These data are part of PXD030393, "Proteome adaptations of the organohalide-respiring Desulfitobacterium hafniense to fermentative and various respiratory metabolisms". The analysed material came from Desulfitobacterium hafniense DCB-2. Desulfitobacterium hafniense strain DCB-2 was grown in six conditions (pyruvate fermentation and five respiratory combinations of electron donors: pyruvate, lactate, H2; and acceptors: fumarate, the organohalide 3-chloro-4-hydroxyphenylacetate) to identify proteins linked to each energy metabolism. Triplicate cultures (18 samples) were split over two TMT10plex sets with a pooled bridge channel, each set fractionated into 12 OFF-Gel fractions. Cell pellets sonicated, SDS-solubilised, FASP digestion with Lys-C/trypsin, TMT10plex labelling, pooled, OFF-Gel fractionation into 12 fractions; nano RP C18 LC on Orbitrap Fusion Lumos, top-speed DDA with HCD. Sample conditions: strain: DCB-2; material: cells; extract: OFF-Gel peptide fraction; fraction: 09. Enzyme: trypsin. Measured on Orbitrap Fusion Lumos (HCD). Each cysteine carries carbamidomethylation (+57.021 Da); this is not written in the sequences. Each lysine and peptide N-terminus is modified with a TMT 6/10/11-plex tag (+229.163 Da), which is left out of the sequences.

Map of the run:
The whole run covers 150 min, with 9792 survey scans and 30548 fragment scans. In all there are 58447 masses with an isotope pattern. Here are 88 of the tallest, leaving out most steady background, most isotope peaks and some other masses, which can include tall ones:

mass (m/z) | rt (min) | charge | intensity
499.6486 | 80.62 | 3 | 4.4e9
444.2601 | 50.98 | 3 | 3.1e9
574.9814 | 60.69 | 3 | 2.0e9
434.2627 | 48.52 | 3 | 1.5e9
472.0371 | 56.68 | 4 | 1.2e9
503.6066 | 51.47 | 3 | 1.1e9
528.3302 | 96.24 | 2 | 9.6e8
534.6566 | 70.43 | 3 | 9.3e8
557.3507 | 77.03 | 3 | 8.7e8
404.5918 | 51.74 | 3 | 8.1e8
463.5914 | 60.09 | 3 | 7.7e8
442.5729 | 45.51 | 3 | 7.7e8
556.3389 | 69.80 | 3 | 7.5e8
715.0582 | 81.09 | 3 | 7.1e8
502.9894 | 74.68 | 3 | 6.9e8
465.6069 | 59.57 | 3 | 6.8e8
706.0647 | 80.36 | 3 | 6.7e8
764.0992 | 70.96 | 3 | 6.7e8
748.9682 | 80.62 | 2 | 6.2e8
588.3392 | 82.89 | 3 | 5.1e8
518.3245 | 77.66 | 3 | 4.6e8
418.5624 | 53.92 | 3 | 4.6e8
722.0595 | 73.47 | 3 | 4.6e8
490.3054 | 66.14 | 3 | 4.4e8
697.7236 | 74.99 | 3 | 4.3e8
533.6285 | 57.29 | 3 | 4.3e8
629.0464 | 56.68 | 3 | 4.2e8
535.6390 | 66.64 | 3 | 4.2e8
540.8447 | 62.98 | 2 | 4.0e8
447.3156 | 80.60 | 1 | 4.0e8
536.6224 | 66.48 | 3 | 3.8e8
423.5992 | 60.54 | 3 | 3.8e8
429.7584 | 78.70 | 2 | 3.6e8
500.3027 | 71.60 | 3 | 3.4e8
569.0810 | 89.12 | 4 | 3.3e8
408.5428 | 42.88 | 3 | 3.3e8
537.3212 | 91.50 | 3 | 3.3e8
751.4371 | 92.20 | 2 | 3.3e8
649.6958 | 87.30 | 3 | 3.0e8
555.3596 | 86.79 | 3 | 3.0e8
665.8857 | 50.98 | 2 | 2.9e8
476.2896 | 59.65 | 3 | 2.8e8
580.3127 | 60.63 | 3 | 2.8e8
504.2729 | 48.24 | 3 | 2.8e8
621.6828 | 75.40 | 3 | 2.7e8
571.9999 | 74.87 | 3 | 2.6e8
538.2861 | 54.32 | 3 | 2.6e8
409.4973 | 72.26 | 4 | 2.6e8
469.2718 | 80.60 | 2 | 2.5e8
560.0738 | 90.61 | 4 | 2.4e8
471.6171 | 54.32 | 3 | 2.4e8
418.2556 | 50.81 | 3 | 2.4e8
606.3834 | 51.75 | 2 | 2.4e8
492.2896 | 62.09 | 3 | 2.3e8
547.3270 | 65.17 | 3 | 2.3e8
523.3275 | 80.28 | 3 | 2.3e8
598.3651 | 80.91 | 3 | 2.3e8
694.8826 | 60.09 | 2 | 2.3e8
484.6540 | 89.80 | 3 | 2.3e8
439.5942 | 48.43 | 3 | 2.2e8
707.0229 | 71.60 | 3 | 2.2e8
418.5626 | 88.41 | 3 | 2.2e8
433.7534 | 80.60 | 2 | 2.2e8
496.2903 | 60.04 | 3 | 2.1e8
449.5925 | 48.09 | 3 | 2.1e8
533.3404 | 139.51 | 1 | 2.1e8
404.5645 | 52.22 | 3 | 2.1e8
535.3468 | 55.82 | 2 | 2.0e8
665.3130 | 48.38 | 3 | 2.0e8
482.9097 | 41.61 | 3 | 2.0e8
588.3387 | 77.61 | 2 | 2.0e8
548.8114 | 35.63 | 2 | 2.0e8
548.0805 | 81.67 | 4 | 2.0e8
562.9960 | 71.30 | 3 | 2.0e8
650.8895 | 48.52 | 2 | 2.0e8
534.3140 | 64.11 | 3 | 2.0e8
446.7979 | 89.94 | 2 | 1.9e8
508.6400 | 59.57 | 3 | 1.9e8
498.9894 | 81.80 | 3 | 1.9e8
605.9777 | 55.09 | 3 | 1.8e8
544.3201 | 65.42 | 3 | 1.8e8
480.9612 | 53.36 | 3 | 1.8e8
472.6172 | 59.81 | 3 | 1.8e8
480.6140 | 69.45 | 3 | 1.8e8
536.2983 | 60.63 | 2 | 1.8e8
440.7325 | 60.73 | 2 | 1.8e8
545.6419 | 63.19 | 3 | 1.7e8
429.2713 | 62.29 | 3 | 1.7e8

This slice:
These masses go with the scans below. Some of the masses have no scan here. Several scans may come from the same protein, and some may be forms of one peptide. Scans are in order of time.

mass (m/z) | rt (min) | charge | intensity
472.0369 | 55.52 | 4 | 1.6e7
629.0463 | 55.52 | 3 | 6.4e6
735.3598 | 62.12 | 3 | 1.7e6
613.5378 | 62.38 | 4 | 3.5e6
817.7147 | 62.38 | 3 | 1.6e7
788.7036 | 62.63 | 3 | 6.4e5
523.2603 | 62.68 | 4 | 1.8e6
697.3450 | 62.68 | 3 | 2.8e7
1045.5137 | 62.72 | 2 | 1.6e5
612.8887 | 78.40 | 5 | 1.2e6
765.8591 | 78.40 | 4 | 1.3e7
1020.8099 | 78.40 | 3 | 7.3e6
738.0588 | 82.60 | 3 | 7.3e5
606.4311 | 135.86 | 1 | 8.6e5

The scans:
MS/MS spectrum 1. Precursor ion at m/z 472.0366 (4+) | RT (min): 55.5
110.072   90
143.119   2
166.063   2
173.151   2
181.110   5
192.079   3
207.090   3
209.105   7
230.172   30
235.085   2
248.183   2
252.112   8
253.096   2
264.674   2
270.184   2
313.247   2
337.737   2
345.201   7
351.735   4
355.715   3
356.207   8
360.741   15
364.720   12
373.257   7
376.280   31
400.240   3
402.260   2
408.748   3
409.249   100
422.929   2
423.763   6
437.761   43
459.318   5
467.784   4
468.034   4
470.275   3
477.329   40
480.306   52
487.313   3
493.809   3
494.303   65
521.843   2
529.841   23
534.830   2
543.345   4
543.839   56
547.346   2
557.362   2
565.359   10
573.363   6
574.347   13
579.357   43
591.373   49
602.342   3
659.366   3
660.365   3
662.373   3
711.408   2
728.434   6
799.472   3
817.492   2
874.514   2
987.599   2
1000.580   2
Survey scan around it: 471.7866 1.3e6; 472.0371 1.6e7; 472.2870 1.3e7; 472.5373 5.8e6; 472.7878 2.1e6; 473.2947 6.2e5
Assignments: 110.07 (immonium H), 181.11 (internal AH-CO), 209.11 (internal AH), 230.17 (cleaved tag), 252.11 (internal HN), 270.18 (internal GIV), 345.20 (b1), 351.74 (b2 2+), 355.72 (y4-H2O 2+), 356.21 (y4-NH3 2+), 364.72 (y4 2+), 376.28 (y1), 400.24 (y5 2+), 409.25 (b3 2+), 437.76 (b4 2+), 459.32 (y2-H2O), 467.78 (precursor-NH3 4+), 468.03 (precursor-NH3 4+ isotope), 470.28 (b9 3+), 477.33 (y2), 494.30 (b5 2+), 534.83 (y8 2+), 543.84 (b6 2+), 573.36 (y3-H2O), 574.35 (y3-NH3), 579.36 (b7 2+), 591.37 (y3), 711.41 (y4-NH3), 728.43 (y4), 799.47 (y5), 817.49 (b3), 874.51 (b4), 987.60 (b5)
Candidates:
#1 DKDGIVAHNTK	almost certain
From: 4Fe-4S ferredoxin iron-sulfur binding domain protein (Dhaf_3360, B8G2M8)

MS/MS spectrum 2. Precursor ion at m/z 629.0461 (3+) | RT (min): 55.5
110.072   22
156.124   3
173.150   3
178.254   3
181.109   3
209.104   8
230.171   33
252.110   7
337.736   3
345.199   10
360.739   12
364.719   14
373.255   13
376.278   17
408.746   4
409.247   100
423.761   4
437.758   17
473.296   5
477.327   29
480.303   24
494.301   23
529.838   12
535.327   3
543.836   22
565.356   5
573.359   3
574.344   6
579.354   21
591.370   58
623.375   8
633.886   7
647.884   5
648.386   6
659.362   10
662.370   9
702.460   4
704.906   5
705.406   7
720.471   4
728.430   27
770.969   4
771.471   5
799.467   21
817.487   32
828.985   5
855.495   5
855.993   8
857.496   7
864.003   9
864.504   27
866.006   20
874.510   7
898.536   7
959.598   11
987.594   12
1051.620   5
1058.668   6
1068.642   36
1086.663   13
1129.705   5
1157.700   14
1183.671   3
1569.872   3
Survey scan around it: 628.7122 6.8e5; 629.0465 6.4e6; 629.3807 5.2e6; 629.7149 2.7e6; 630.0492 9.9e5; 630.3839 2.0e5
The same neutral mass as scan 1, at another charge and at about the same time. Shared peaks include scan 1's b6 2+, b7 2+, y1, y2, y3, y4, y4 2+ and y5.
Assignments: 110.07 (immonium H), 181.11 (internal AH-CO), 209.10 (internal AH), 230.17 (cleaved tag), 252.11 (internal HN), 345.20 (b1), 364.72 (y4 2+), 376.28 (y1), 409.25 (b3 2+), 437.76 (b4 2+), 473.30 (internal KD), 477.33 (y2), 494.30 (b5 2+), 535.33 (b6-NH3 2+), 543.84 (b6 2+), 573.36 (y3-H2O), 574.34 (y3-NH3), 579.35 (b7 2+), 591.37 (y3), 623.38 (precursor-NH3 3+), 647.88 (b8 2+), 648.39 (b8 2+ isotope), 702.46 (b2), 704.91 (b9 2+), 705.41 (b9 2+ isotope), 728.43 (y4), 770.97 (y10 2+), 771.47 (y10 2+ isotope), 799.47 (y5), 817.49 (b3), 874.51 (b4), 898.54 (y6), 959.60 (a5), 987.59 (b5), 1051.62 (y8-NH3), 1058.67 (a6), 1068.64 (y8), 1086.66 (b6), 1129.71 (a7), 1157.70 (b7), 1183.67 (y9)
Candidates:
#1 DKDGIVAHNTK	almost certain
From: 4Fe-4S ferredoxin iron-sulfur binding domain protein (Dhaf_3360, B8G2M8)

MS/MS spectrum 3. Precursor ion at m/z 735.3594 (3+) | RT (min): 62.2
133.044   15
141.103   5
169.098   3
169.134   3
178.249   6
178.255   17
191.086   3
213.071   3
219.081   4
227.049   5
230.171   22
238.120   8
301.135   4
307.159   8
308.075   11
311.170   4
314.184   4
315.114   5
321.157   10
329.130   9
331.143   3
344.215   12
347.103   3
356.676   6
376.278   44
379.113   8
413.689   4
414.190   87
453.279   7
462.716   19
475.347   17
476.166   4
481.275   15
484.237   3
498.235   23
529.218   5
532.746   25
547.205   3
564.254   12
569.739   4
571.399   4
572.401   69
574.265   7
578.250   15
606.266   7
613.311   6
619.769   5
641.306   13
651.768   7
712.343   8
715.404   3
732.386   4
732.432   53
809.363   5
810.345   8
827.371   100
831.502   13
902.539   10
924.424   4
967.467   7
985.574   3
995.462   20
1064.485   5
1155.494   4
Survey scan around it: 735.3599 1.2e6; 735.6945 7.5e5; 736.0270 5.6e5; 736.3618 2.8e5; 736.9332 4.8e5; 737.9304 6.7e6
Assignments: 133.04 (immonium C(cam)), 141.10 (internal PA-CO), 169.10 (internal PA), 191.09 (internal M[+15.9949]A-CO), 219.08 (internal M[+15.9949]A), 230.17 (cleaved tag), 308.08 (internal CM[+15.9949]), 321.16 (b3 2+), 329.13 (internal PAC), 331.14 (internal AVC), 344.22 (b1), 347.10 (internal CAD), 356.68 (b4 2+), 376.28 (y1), 379.11 (internal ACM[+15.9949]), 414.19 (b5 2+), 453.28 (a2), 462.72 (b6 2+), 475.35 (y2), 476.17 (internal PACM[+15.9949]), 481.28 (b2), 498.24 (b7 2+), 547.21 (internal PACM[+15.9949]A), 569.74 (b8-NH3 2+), 572.40 (y3), 578.25 (b8 2+), 613.31 (a3), 641.31 (b3), 651.77 (b9 2+), 712.34 (b4), 715.40 (y4-NH3), 732.43 (y4), 809.36 (b5-H2O), 810.35 (b5-NH3), 827.37 (b5), 831.50 (y5), 902.54 (y6), 924.42 (b6), 967.47 (a7), 985.57 (y7-CH4SO), 995.46 (b7), 1155.49 (b8)
Candidates:
#1 NHCADPACM[+15.9949]AVCPVK	almost certain
From: 4Fe-4S ferredoxin iron-sulfur binding domain protein (Dhaf_3360, B8G2M8)

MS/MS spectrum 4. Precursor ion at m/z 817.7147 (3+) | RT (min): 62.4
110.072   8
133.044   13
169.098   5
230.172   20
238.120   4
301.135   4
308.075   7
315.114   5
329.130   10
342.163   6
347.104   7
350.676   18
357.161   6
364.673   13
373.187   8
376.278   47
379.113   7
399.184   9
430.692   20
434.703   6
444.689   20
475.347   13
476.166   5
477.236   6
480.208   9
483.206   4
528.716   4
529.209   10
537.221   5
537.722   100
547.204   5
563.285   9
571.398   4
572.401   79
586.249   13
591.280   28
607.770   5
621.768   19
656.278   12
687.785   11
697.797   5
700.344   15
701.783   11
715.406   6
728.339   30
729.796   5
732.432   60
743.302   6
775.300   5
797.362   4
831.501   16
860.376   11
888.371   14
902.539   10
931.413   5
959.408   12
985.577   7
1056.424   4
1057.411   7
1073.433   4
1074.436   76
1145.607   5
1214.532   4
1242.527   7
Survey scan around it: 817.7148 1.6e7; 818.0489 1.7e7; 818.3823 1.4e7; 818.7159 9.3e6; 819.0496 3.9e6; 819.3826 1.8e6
Against scan 3, the neutral mass is about 247.07 Da heavier. Shared peaks include that scan's y1, y2, y3, y4, y5 and y6. Shifted by that mass, divided by the ion's charge: that scan's b1 to 591.28 (b3 here), b2 to 728.34 (b4 here), b3 to 888.37 (b5 here), b3 2+ to 444.69 (b5 2+ here), b4 to 959.41 (b6 here).
Assignments: 110.07 (immonium H), 133.04 (immonium C(cam)), 169.10 (internal PA), 230.17 (cleaved tag), 308.08 (internal CM[+15.9949]), 329.13 (internal PAC), 347.10 (internal CAD), 357.16 (internal VCP), 364.67 (b4 2+), 376.28 (y1), 379.11 (internal ACM[+15.9949]), 444.69 (b5 2+), 475.35 (y2), 476.17 (internal PACM[+15.9949]), 477.24 (b2), 480.21 (b6 2+), 528.72 (b7-H2O 2+), 529.21 (b7-NH3 2+), 537.72 (b7 2+), 547.20 (internal PACM[+15.9949]A), 563.29 (a3), 572.40 (y3), 586.25 (b8 2+), 591.28 (b3), 621.77 (b9 2+), 700.34 (a4), 701.78 (b10 2+), 715.41 (y4-NH3), 728.34 (b4), 732.43 (y4), 775.30 (b11 2+), 831.50 (y5), 860.38 (a5), 888.37 (b5), 902.54 (y6), 931.41 (a6), 959.41 (b6), 985.58 (y7-CH4SO), 1056.42 (b7-H2O), 1057.41 (b7-NH3), 1074.44 (b7), 1145.61 (y8-CH4SO), 1214.53 (a9), 1242.53 (b9)
Candidates:
#1 SCNHCADPACM[+15.9949]AVCPVK	almost certain
From: 4Fe-4S ferredoxin iron-sulfur binding domain protein (Dhaf_3360, B8G2M8)

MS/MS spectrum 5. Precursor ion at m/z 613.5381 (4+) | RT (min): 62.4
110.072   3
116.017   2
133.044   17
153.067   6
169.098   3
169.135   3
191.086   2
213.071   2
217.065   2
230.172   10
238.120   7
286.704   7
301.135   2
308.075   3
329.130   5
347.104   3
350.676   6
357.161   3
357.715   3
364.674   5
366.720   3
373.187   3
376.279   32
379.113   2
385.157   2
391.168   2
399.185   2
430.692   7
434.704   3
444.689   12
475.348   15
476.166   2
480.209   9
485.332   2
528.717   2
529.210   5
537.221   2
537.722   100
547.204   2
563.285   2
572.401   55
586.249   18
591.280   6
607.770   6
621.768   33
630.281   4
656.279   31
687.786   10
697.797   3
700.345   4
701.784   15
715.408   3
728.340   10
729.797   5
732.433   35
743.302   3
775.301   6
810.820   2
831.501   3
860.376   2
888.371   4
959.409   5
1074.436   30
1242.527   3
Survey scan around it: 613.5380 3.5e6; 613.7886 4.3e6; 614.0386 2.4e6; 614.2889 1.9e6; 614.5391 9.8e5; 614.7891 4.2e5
Same neutral mass as scan 4, at another charge and at about the same time. Recurring here: scan 4's b9 2+, b10 2+, b11 2+, y1, y2, y3, y4 and y5.
Assignments: 110.07 (immonium H), 133.04 (immonium C(cam)), 169.10 (internal PA), 230.17 (cleaved tag), 286.70 (y3 2+), 308.08 (internal CM[+15.9949]), 329.13 (internal PAC), 347.10 (internal CAD), 357.16 (internal VCP), 364.67 (b4 2+), 366.72 (y4 2+), 376.28 (y1), 379.11 (internal ACM[+15.9949]), 444.69 (b5 2+), 475.35 (y2), 476.17 (internal PACM[+15.9949]), 480.21 (b6 2+), 528.72 (b7-H2O 2+), 529.21 (b7-NH3 2+), 537.72 (b7 2+), 547.20 (internal PACM[+15.9949]A), 563.29 (a3), 572.40 (y3), 586.25 (b8 2+), 591.28 (b3), 621.77 (b9 2+), 700.35 (a4), 701.78 (b10 2+), 715.41 (y4-NH3), 728.34 (b4), 732.43 (y4), 775.30 (b11 2+), 810.82 (b12 2+), 831.50 (y5), 860.38 (a5), 888.37 (b5), 959.41 (b6), 1074.44 (b7), 1242.53 (b9)
Candidates:
#1 SCNHCADPACM[+15.9949]AVCPVK	almost certain
From: 4Fe-4S ferredoxin iron-sulfur binding domain protein (Dhaf_3360, B8G2M8)

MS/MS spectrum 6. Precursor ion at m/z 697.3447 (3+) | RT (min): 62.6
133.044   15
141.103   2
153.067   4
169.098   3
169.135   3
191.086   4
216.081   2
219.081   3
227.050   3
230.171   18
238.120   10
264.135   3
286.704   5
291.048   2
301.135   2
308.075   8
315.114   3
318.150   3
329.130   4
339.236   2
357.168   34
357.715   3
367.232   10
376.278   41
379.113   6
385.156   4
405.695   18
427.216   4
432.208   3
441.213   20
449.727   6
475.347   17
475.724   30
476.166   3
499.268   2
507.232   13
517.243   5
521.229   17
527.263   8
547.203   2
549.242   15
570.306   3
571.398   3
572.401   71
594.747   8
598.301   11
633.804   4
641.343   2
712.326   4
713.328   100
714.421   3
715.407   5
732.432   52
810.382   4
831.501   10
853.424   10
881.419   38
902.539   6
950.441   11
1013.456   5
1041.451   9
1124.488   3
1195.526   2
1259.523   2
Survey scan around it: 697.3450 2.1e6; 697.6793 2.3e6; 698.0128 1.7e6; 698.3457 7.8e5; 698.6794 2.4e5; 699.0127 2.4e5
Against scan 3, this peptide measures about 114.04 Da lighter. The peaks in common include that scan's y1, y2, y3, y4, y5 and y6. Moved by the same mass, divided by the ion's charge: scan 3's b2 to 367.23 (b1 here), b3 to 527.26 (b2 here), b3 2+ to 264.14 (b2 2+ here), b4 to 598.30 (b3 here), b5 to 713.33 (b4 here).
Assignments: 133.04 (immonium C(cam)), 141.10 (internal PA-CO), 169.10 (internal PA), 191.09 (internal M[+15.9949]A-CO), 219.08 (internal M[+15.9949]A), 230.17 (cleaved tag), 264.14 (b2 2+), 286.70 (y3 2+), 308.08 (internal CM[+15.9949]), 318.15 (internal M[+15.9949]AV), 329.13 (internal PAC), 339.24 (a1), 357.17 (b4 2+), 367.23 (b1), 376.28 (y1), 379.11 (internal ACM[+15.9949]), 405.70 (b5 2+), 432.21 (b6-H2O 2+), 441.21 (b6 2+), 475.35 (y2), 476.17 (internal PACM[+15.9949]), 499.27 (a2), 521.23 (b7 2+), 527.26 (b2), 547.20 (internal PACM[+15.9949]A), 570.31 (a3), 572.40 (y3), 594.75 (b8 2+), 598.30 (b3), 713.33 (b4), 714.42 (y4-H2O), 715.41 (y4-NH3), 732.43 (y4), 810.38 (b5), 831.50 (y5), 853.42 (a6), 881.42 (b6), 902.54 (y6), 1013.46 (a7), 1041.45 (b7), 1124.49 (b8-CH4SO), 1195.53 (b9-CH4SO), 1259.52 (b9)
Candidates:
#1 HCADPACM[+15.9949]AVCPVK	almost certain
From: 4Fe-4S ferredoxin iron-sulfur binding domain protein (Dhaf_3360, B8G2M8)

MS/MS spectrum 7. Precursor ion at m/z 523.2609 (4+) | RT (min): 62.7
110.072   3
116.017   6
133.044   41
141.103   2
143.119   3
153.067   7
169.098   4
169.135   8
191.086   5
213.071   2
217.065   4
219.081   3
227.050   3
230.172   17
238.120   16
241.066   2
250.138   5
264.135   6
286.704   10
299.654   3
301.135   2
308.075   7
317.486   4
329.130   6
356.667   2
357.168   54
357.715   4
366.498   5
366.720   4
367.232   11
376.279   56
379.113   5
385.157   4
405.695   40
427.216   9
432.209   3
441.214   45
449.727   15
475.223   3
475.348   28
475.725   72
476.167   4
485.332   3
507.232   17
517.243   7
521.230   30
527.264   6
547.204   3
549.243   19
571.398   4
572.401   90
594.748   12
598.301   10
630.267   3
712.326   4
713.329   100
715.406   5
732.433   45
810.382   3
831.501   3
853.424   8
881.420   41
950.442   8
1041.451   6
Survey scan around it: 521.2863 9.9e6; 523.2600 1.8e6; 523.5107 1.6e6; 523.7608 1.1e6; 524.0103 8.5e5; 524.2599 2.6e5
Same neutral mass as scan 6, in a different charge state and at about the same time. The peaks in common include scan 6's b7 2+, b8 2+, y1, y2, y3, y3 2+, y4 and y5.
Assignments: 110.07 (immonium H), 133.04 (immonium C(cam)), 141.10 (internal PA-CO), 169.10 (internal PA), 191.09 (internal M[+15.9949]A-CO), 219.08 (internal M[+15.9949]A), 230.17 (cleaved tag), 264.14 (b2 2+), 286.70 (y3 2+), 299.65 (b3 2+), 308.08 (internal CM[+15.9949]), 329.13 (internal PAC), 357.17 (b4 2+), 366.72 (y4 2+), 367.23 (b1), 376.28 (y1), 379.11 (internal ACM[+15.9949]), 405.70 (b5 2+), 432.21 (b6-H2O 2+), 441.21 (b6 2+), 475.35 (y2), 476.17 (internal PACM[+15.9949]), 521.23 (b7 2+), 527.26 (b2), 547.20 (internal PACM[+15.9949]A), 572.40 (y3), 594.75 (b8 2+), 598.30 (b3), 630.27 (b9 2+), 713.33 (b4), 715.41 (y4-NH3), 732.43 (y4), 810.38 (b5), 831.50 (y5), 853.42 (a6), 881.42 (b6), 1041.45 (b7)
Candidates:
#1 HCADPACM[+15.9949]AVCPVK	almost certain
From: 4Fe-4S ferredoxin iron-sulfur binding domain protein (Dhaf_3360, B8G2M8)

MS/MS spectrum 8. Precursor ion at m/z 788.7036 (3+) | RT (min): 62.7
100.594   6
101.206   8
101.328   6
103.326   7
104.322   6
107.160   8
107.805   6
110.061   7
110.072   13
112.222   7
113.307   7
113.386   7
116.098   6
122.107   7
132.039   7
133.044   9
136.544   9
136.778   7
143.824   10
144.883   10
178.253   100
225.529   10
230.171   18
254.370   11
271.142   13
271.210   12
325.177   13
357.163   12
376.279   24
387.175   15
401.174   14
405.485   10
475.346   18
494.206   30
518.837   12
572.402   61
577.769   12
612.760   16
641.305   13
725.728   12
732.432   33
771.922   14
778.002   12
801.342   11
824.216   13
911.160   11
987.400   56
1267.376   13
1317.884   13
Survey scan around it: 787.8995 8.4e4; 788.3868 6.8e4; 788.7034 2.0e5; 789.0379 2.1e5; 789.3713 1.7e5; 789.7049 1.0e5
Relative to scan 4, this peptide measures about 87.03 Da lighter. Recurring here: that scan's y1, y2, y3 and y4. Shifted by that mass, divided by the ion's charge: scan 4's b4 to 641.31 (b3 here), b5 to 801.34 (b4 here), b5 2+ to 401.17 (b4 2+ here), b7 to 987.40 (b6 here), b7 2+ to 494.21 (b6 2+ here).
Assignments: 110.07 (immonium H), 133.04 (immonium C(cam)), 230.17 (cleaved tag), 357.16 (internal VCP), 376.28 (y1), 401.17 (b4 2+), 475.35 (y2), 494.21 (b6 2+), 572.40 (y3), 641.31 (b3), 732.43 (y4), 801.34 (b4), 987.40 (b6)
Candidates:
#1 CNHCADPACM[+15.9949]AVCPVK	more likely than not
#2 CNHCADP[+15.9949]ACMAVCPVK	less likely
Positional isomers that this scan does not fully resolve.
From: 4Fe-4S ferredoxin iron-sulfur binding domain protein (Dhaf_3360, B8G2M8)

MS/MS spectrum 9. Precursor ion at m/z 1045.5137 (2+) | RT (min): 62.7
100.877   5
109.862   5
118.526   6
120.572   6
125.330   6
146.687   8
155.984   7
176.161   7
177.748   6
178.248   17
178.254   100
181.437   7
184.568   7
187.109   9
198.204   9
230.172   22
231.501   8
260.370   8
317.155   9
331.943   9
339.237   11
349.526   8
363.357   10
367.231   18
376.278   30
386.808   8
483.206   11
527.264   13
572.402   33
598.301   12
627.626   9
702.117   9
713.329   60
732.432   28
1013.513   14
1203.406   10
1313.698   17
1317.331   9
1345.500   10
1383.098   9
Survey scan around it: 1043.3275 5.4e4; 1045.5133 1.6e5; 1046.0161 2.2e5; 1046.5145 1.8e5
Same neutral mass as scan 6, at another charge and at about the same time. Shared peaks include scan 6's b1, b2, b3, b4, y1, y3 and y4.
Assignments: 230.17 (cleaved tag), 339.24 (a1), 367.23 (b1), 376.28 (y1), 527.26 (b2), 572.40 (y3), 598.30 (b3), 713.33 (b4), 732.43 (y4), 1013.51 (precursor-CH4SO 2+), 1313.70 (y10-CH4SO)
Candidates:
#1 HCADPACM[+15.9949]AVCPVK	highly likely
#2 HCADP[+15.9949]ACMAVCPVK	less likely
Positional isomers that this scan does not fully resolve.
From: 4Fe-4S ferredoxin iron-sulfur binding domain protein (Dhaf_3360, B8G2M8)

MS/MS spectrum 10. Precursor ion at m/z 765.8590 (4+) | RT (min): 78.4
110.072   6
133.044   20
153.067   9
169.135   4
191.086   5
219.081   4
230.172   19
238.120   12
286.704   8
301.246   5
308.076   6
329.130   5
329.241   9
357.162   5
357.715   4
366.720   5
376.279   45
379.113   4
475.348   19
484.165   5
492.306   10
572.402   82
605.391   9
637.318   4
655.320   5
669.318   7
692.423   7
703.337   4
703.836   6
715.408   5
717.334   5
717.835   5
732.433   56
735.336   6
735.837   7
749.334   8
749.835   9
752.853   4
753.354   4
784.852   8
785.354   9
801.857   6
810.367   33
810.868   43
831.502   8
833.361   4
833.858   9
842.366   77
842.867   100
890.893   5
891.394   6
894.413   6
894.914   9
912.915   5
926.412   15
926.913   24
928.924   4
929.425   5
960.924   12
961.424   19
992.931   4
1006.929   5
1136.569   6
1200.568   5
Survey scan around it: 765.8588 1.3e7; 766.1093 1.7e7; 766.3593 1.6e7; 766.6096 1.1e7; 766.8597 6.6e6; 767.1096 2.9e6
Compared with scan 5, this peptide measures about 609.28 Da heavier. Shared peaks include that scan's y1, y2, y3, y3 2+, y4, y4 2+ and y5. Shifted by that mass, divided by the ion's charge: that scan's b3 to 1200.57 (b8 here), b4 2+ to 669.32 (b9 2+ here), b5 2+ to 749.33 (b10 2+ here), b6 2+ to 784.85 (b11 2+ here), b7 2+ to 842.37 (b12 2+ here).
Assignments: 110.07 (immonium H), 133.04 (immonium C(cam)), 191.09 (internal M[+15.9949]A-CO), 219.08 (internal M[+15.9949]A), 230.17 (cleaved tag), 286.70 (y3 2+), 301.25 (a1), 308.08 (internal CM[+15.9949]), 329.13 (internal PAC), 329.24 (b1), 357.16 (internal VCP), 366.72 (y4 2+), 376.28 (y1), 379.11 (internal ACM[+15.9949]), 475.35 (y2), 484.17 (internal HCAD), 492.31 (b2), 572.40 (y3), 605.39 (b3), 669.32 (b9 2+), 692.42 (b4), 715.41 (y4-NH3), 732.43 (y4), 749.33 (b10 2+), 749.84 (b10 2+ isotope), 784.85 (b11 2+), 785.35 (b11 2+ isotope), 831.50 (y5), 833.36 (b12-H2O 2+), 833.86 (b12-NH3 2+), 842.37 (b12 2+), 842.87 (b12 2+ isotope), 890.89 (b13 2+), 891.39 (b13 2+ isotope), 926.41 (b14 2+), 926.91 (b14 2+ isotope), 1136.57 (b8-CH4SO), 1200.57 (b8)
Candidates:
#1 VYLSM[+15.9949]SCNHCADPACM[+15.9949]AVCPVK	almost certain
From: 4Fe-4S ferredoxin iron-sulfur binding domain protein (Dhaf_3360, B8G2M8)

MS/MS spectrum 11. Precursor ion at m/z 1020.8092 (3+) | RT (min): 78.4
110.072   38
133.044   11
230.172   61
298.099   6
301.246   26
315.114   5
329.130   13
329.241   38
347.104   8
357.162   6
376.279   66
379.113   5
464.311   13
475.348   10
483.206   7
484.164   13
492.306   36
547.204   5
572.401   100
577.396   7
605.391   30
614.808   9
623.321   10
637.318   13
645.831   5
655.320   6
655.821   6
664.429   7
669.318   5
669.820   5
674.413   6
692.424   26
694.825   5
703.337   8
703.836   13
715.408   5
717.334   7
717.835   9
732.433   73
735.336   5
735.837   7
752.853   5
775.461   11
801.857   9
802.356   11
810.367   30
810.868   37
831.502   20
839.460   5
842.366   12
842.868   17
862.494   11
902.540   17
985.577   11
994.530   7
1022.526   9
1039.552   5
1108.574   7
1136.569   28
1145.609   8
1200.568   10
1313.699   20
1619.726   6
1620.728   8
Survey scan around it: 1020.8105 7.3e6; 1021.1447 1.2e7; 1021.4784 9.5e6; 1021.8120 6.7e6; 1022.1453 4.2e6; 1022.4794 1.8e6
The same neutral mass as scan 10, in a different charge state and at about the same time. The peaks in common include scan 10's b8, b9 2+, b12 2+, y1, y2, y3, y4 and y5.
Assignments: 110.07 (immonium H), 133.04 (immonium C(cam)), 230.17 (cleaved tag), 298.10 (internal HC), 301.25 (a1), 329.13 (internal PAC), 329.24 (b1), 347.10 (internal CAD), 357.16 (internal VCP), 376.28 (y1), 379.11 (internal ACM[+15.9949]), 464.31 (a2), 475.35 (y2), 484.16 (internal HCAD), 492.31 (b2), 547.20 (internal PACM[+15.9949]A), 572.40 (y3), 577.40 (a3), 605.39 (b3), 664.43 (a4), 669.32 (b9 2+), 669.82 (b9 2+ isotope), 674.41 (b4-H2O), 692.42 (b4), 715.41 (y4-NH3), 732.43 (y4), 775.46 (b5-CH4SO), 831.50 (y5), 839.46 (b5), 842.37 (b12 2+), 842.87 (b12 2+ isotope), 862.49 (b6-CH4SO), 902.54 (y6), 985.58 (y7-CH4SO), 1022.53 (b7-CH4SO), 1136.57 (b8-CH4SO), 1145.61 (y8-CH4SO), 1200.57 (b8), 1313.70 (y10-CH4SO), 1619.73 (b12-CH4SO), 1620.73 (b12-CH4SO isotope)
Candidates:
#1 VYLSM[+15.9949]SCNHCADPACM[+15.9949]AVCPVK	almost certain
From: 4Fe-4S ferredoxin iron-sulfur binding domain protein (Dhaf_3360, B8G2M8)

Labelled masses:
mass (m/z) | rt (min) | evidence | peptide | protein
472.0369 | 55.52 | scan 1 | DKDGIVAHNTK | 4Fe-4S ferredoxin iron-sulfur binding domain protein (B8G2M8)
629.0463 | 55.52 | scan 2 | DKDGIVAHNTK | 4Fe-4S ferredoxin iron-sulfur binding domain protein (B8G2M8)
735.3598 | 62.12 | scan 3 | NHCADPACM[+15.9949]AVCPVK | 4Fe-4S ferredoxin iron-sulfur binding domain protein (B8G2M8)
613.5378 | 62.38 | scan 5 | SCNHCADPACM[+15.9949]AVCPVK | 4Fe-4S ferredoxin iron-sulfur binding domain protein (B8G2M8)
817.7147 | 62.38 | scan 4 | SCNHCADPACM[+15.9949]AVCPVK | 4Fe-4S ferredoxin iron-sulfur binding domain protein (B8G2M8)
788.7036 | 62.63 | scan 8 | CNHCADPACM[+15.9949]AVCPVK (site uncertain) | 4Fe-4S ferredoxin iron-sulfur binding domain protein (B8G2M8)
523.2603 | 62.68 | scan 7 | HCADPACM[+15.9949]AVCPVK | 4Fe-4S ferredoxin iron-sulfur binding domain protein (B8G2M8)
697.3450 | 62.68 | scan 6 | HCADPACM[+15.9949]AVCPVK | 4Fe-4S ferredoxin iron-sulfur binding domain protein (B8G2M8)
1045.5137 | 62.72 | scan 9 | HCADPACM[+15.9949]AVCPVK (site uncertain) | 4Fe-4S ferredoxin iron-sulfur binding domain protein (B8G2M8)
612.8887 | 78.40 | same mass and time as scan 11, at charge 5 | VYLSM[+15.9949]SCNHCADPACM[+15.9949]AVCPVK | 4Fe-4S ferredoxin iron-sulfur binding domain protein (B8G2M8)
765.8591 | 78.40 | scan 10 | VYLSM[+15.9949]SCNHCADPACM[+15.9949]AVCPVK | 4Fe-4S ferredoxin iron-sulfur binding domain protein (B8G2M8)
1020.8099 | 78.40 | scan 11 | VYLSM[+15.9949]SCNHCADPACM[+15.9949]AVCPVK | 4Fe-4S ferredoxin iron-sulfur binding domain protein (B8G2M8)
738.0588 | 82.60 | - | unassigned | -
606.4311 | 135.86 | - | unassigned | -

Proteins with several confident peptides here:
- Scans 1, 2, 3, 4, 5, 6, 7, 8, 9, 10 and 11: 6 peptides of 4Fe-4S ferredoxin iron-sulfur binding domain protein (Dhaf_3360, B8G2M8). These scans cover residues 95-116 and 122-132 of its 224 residues.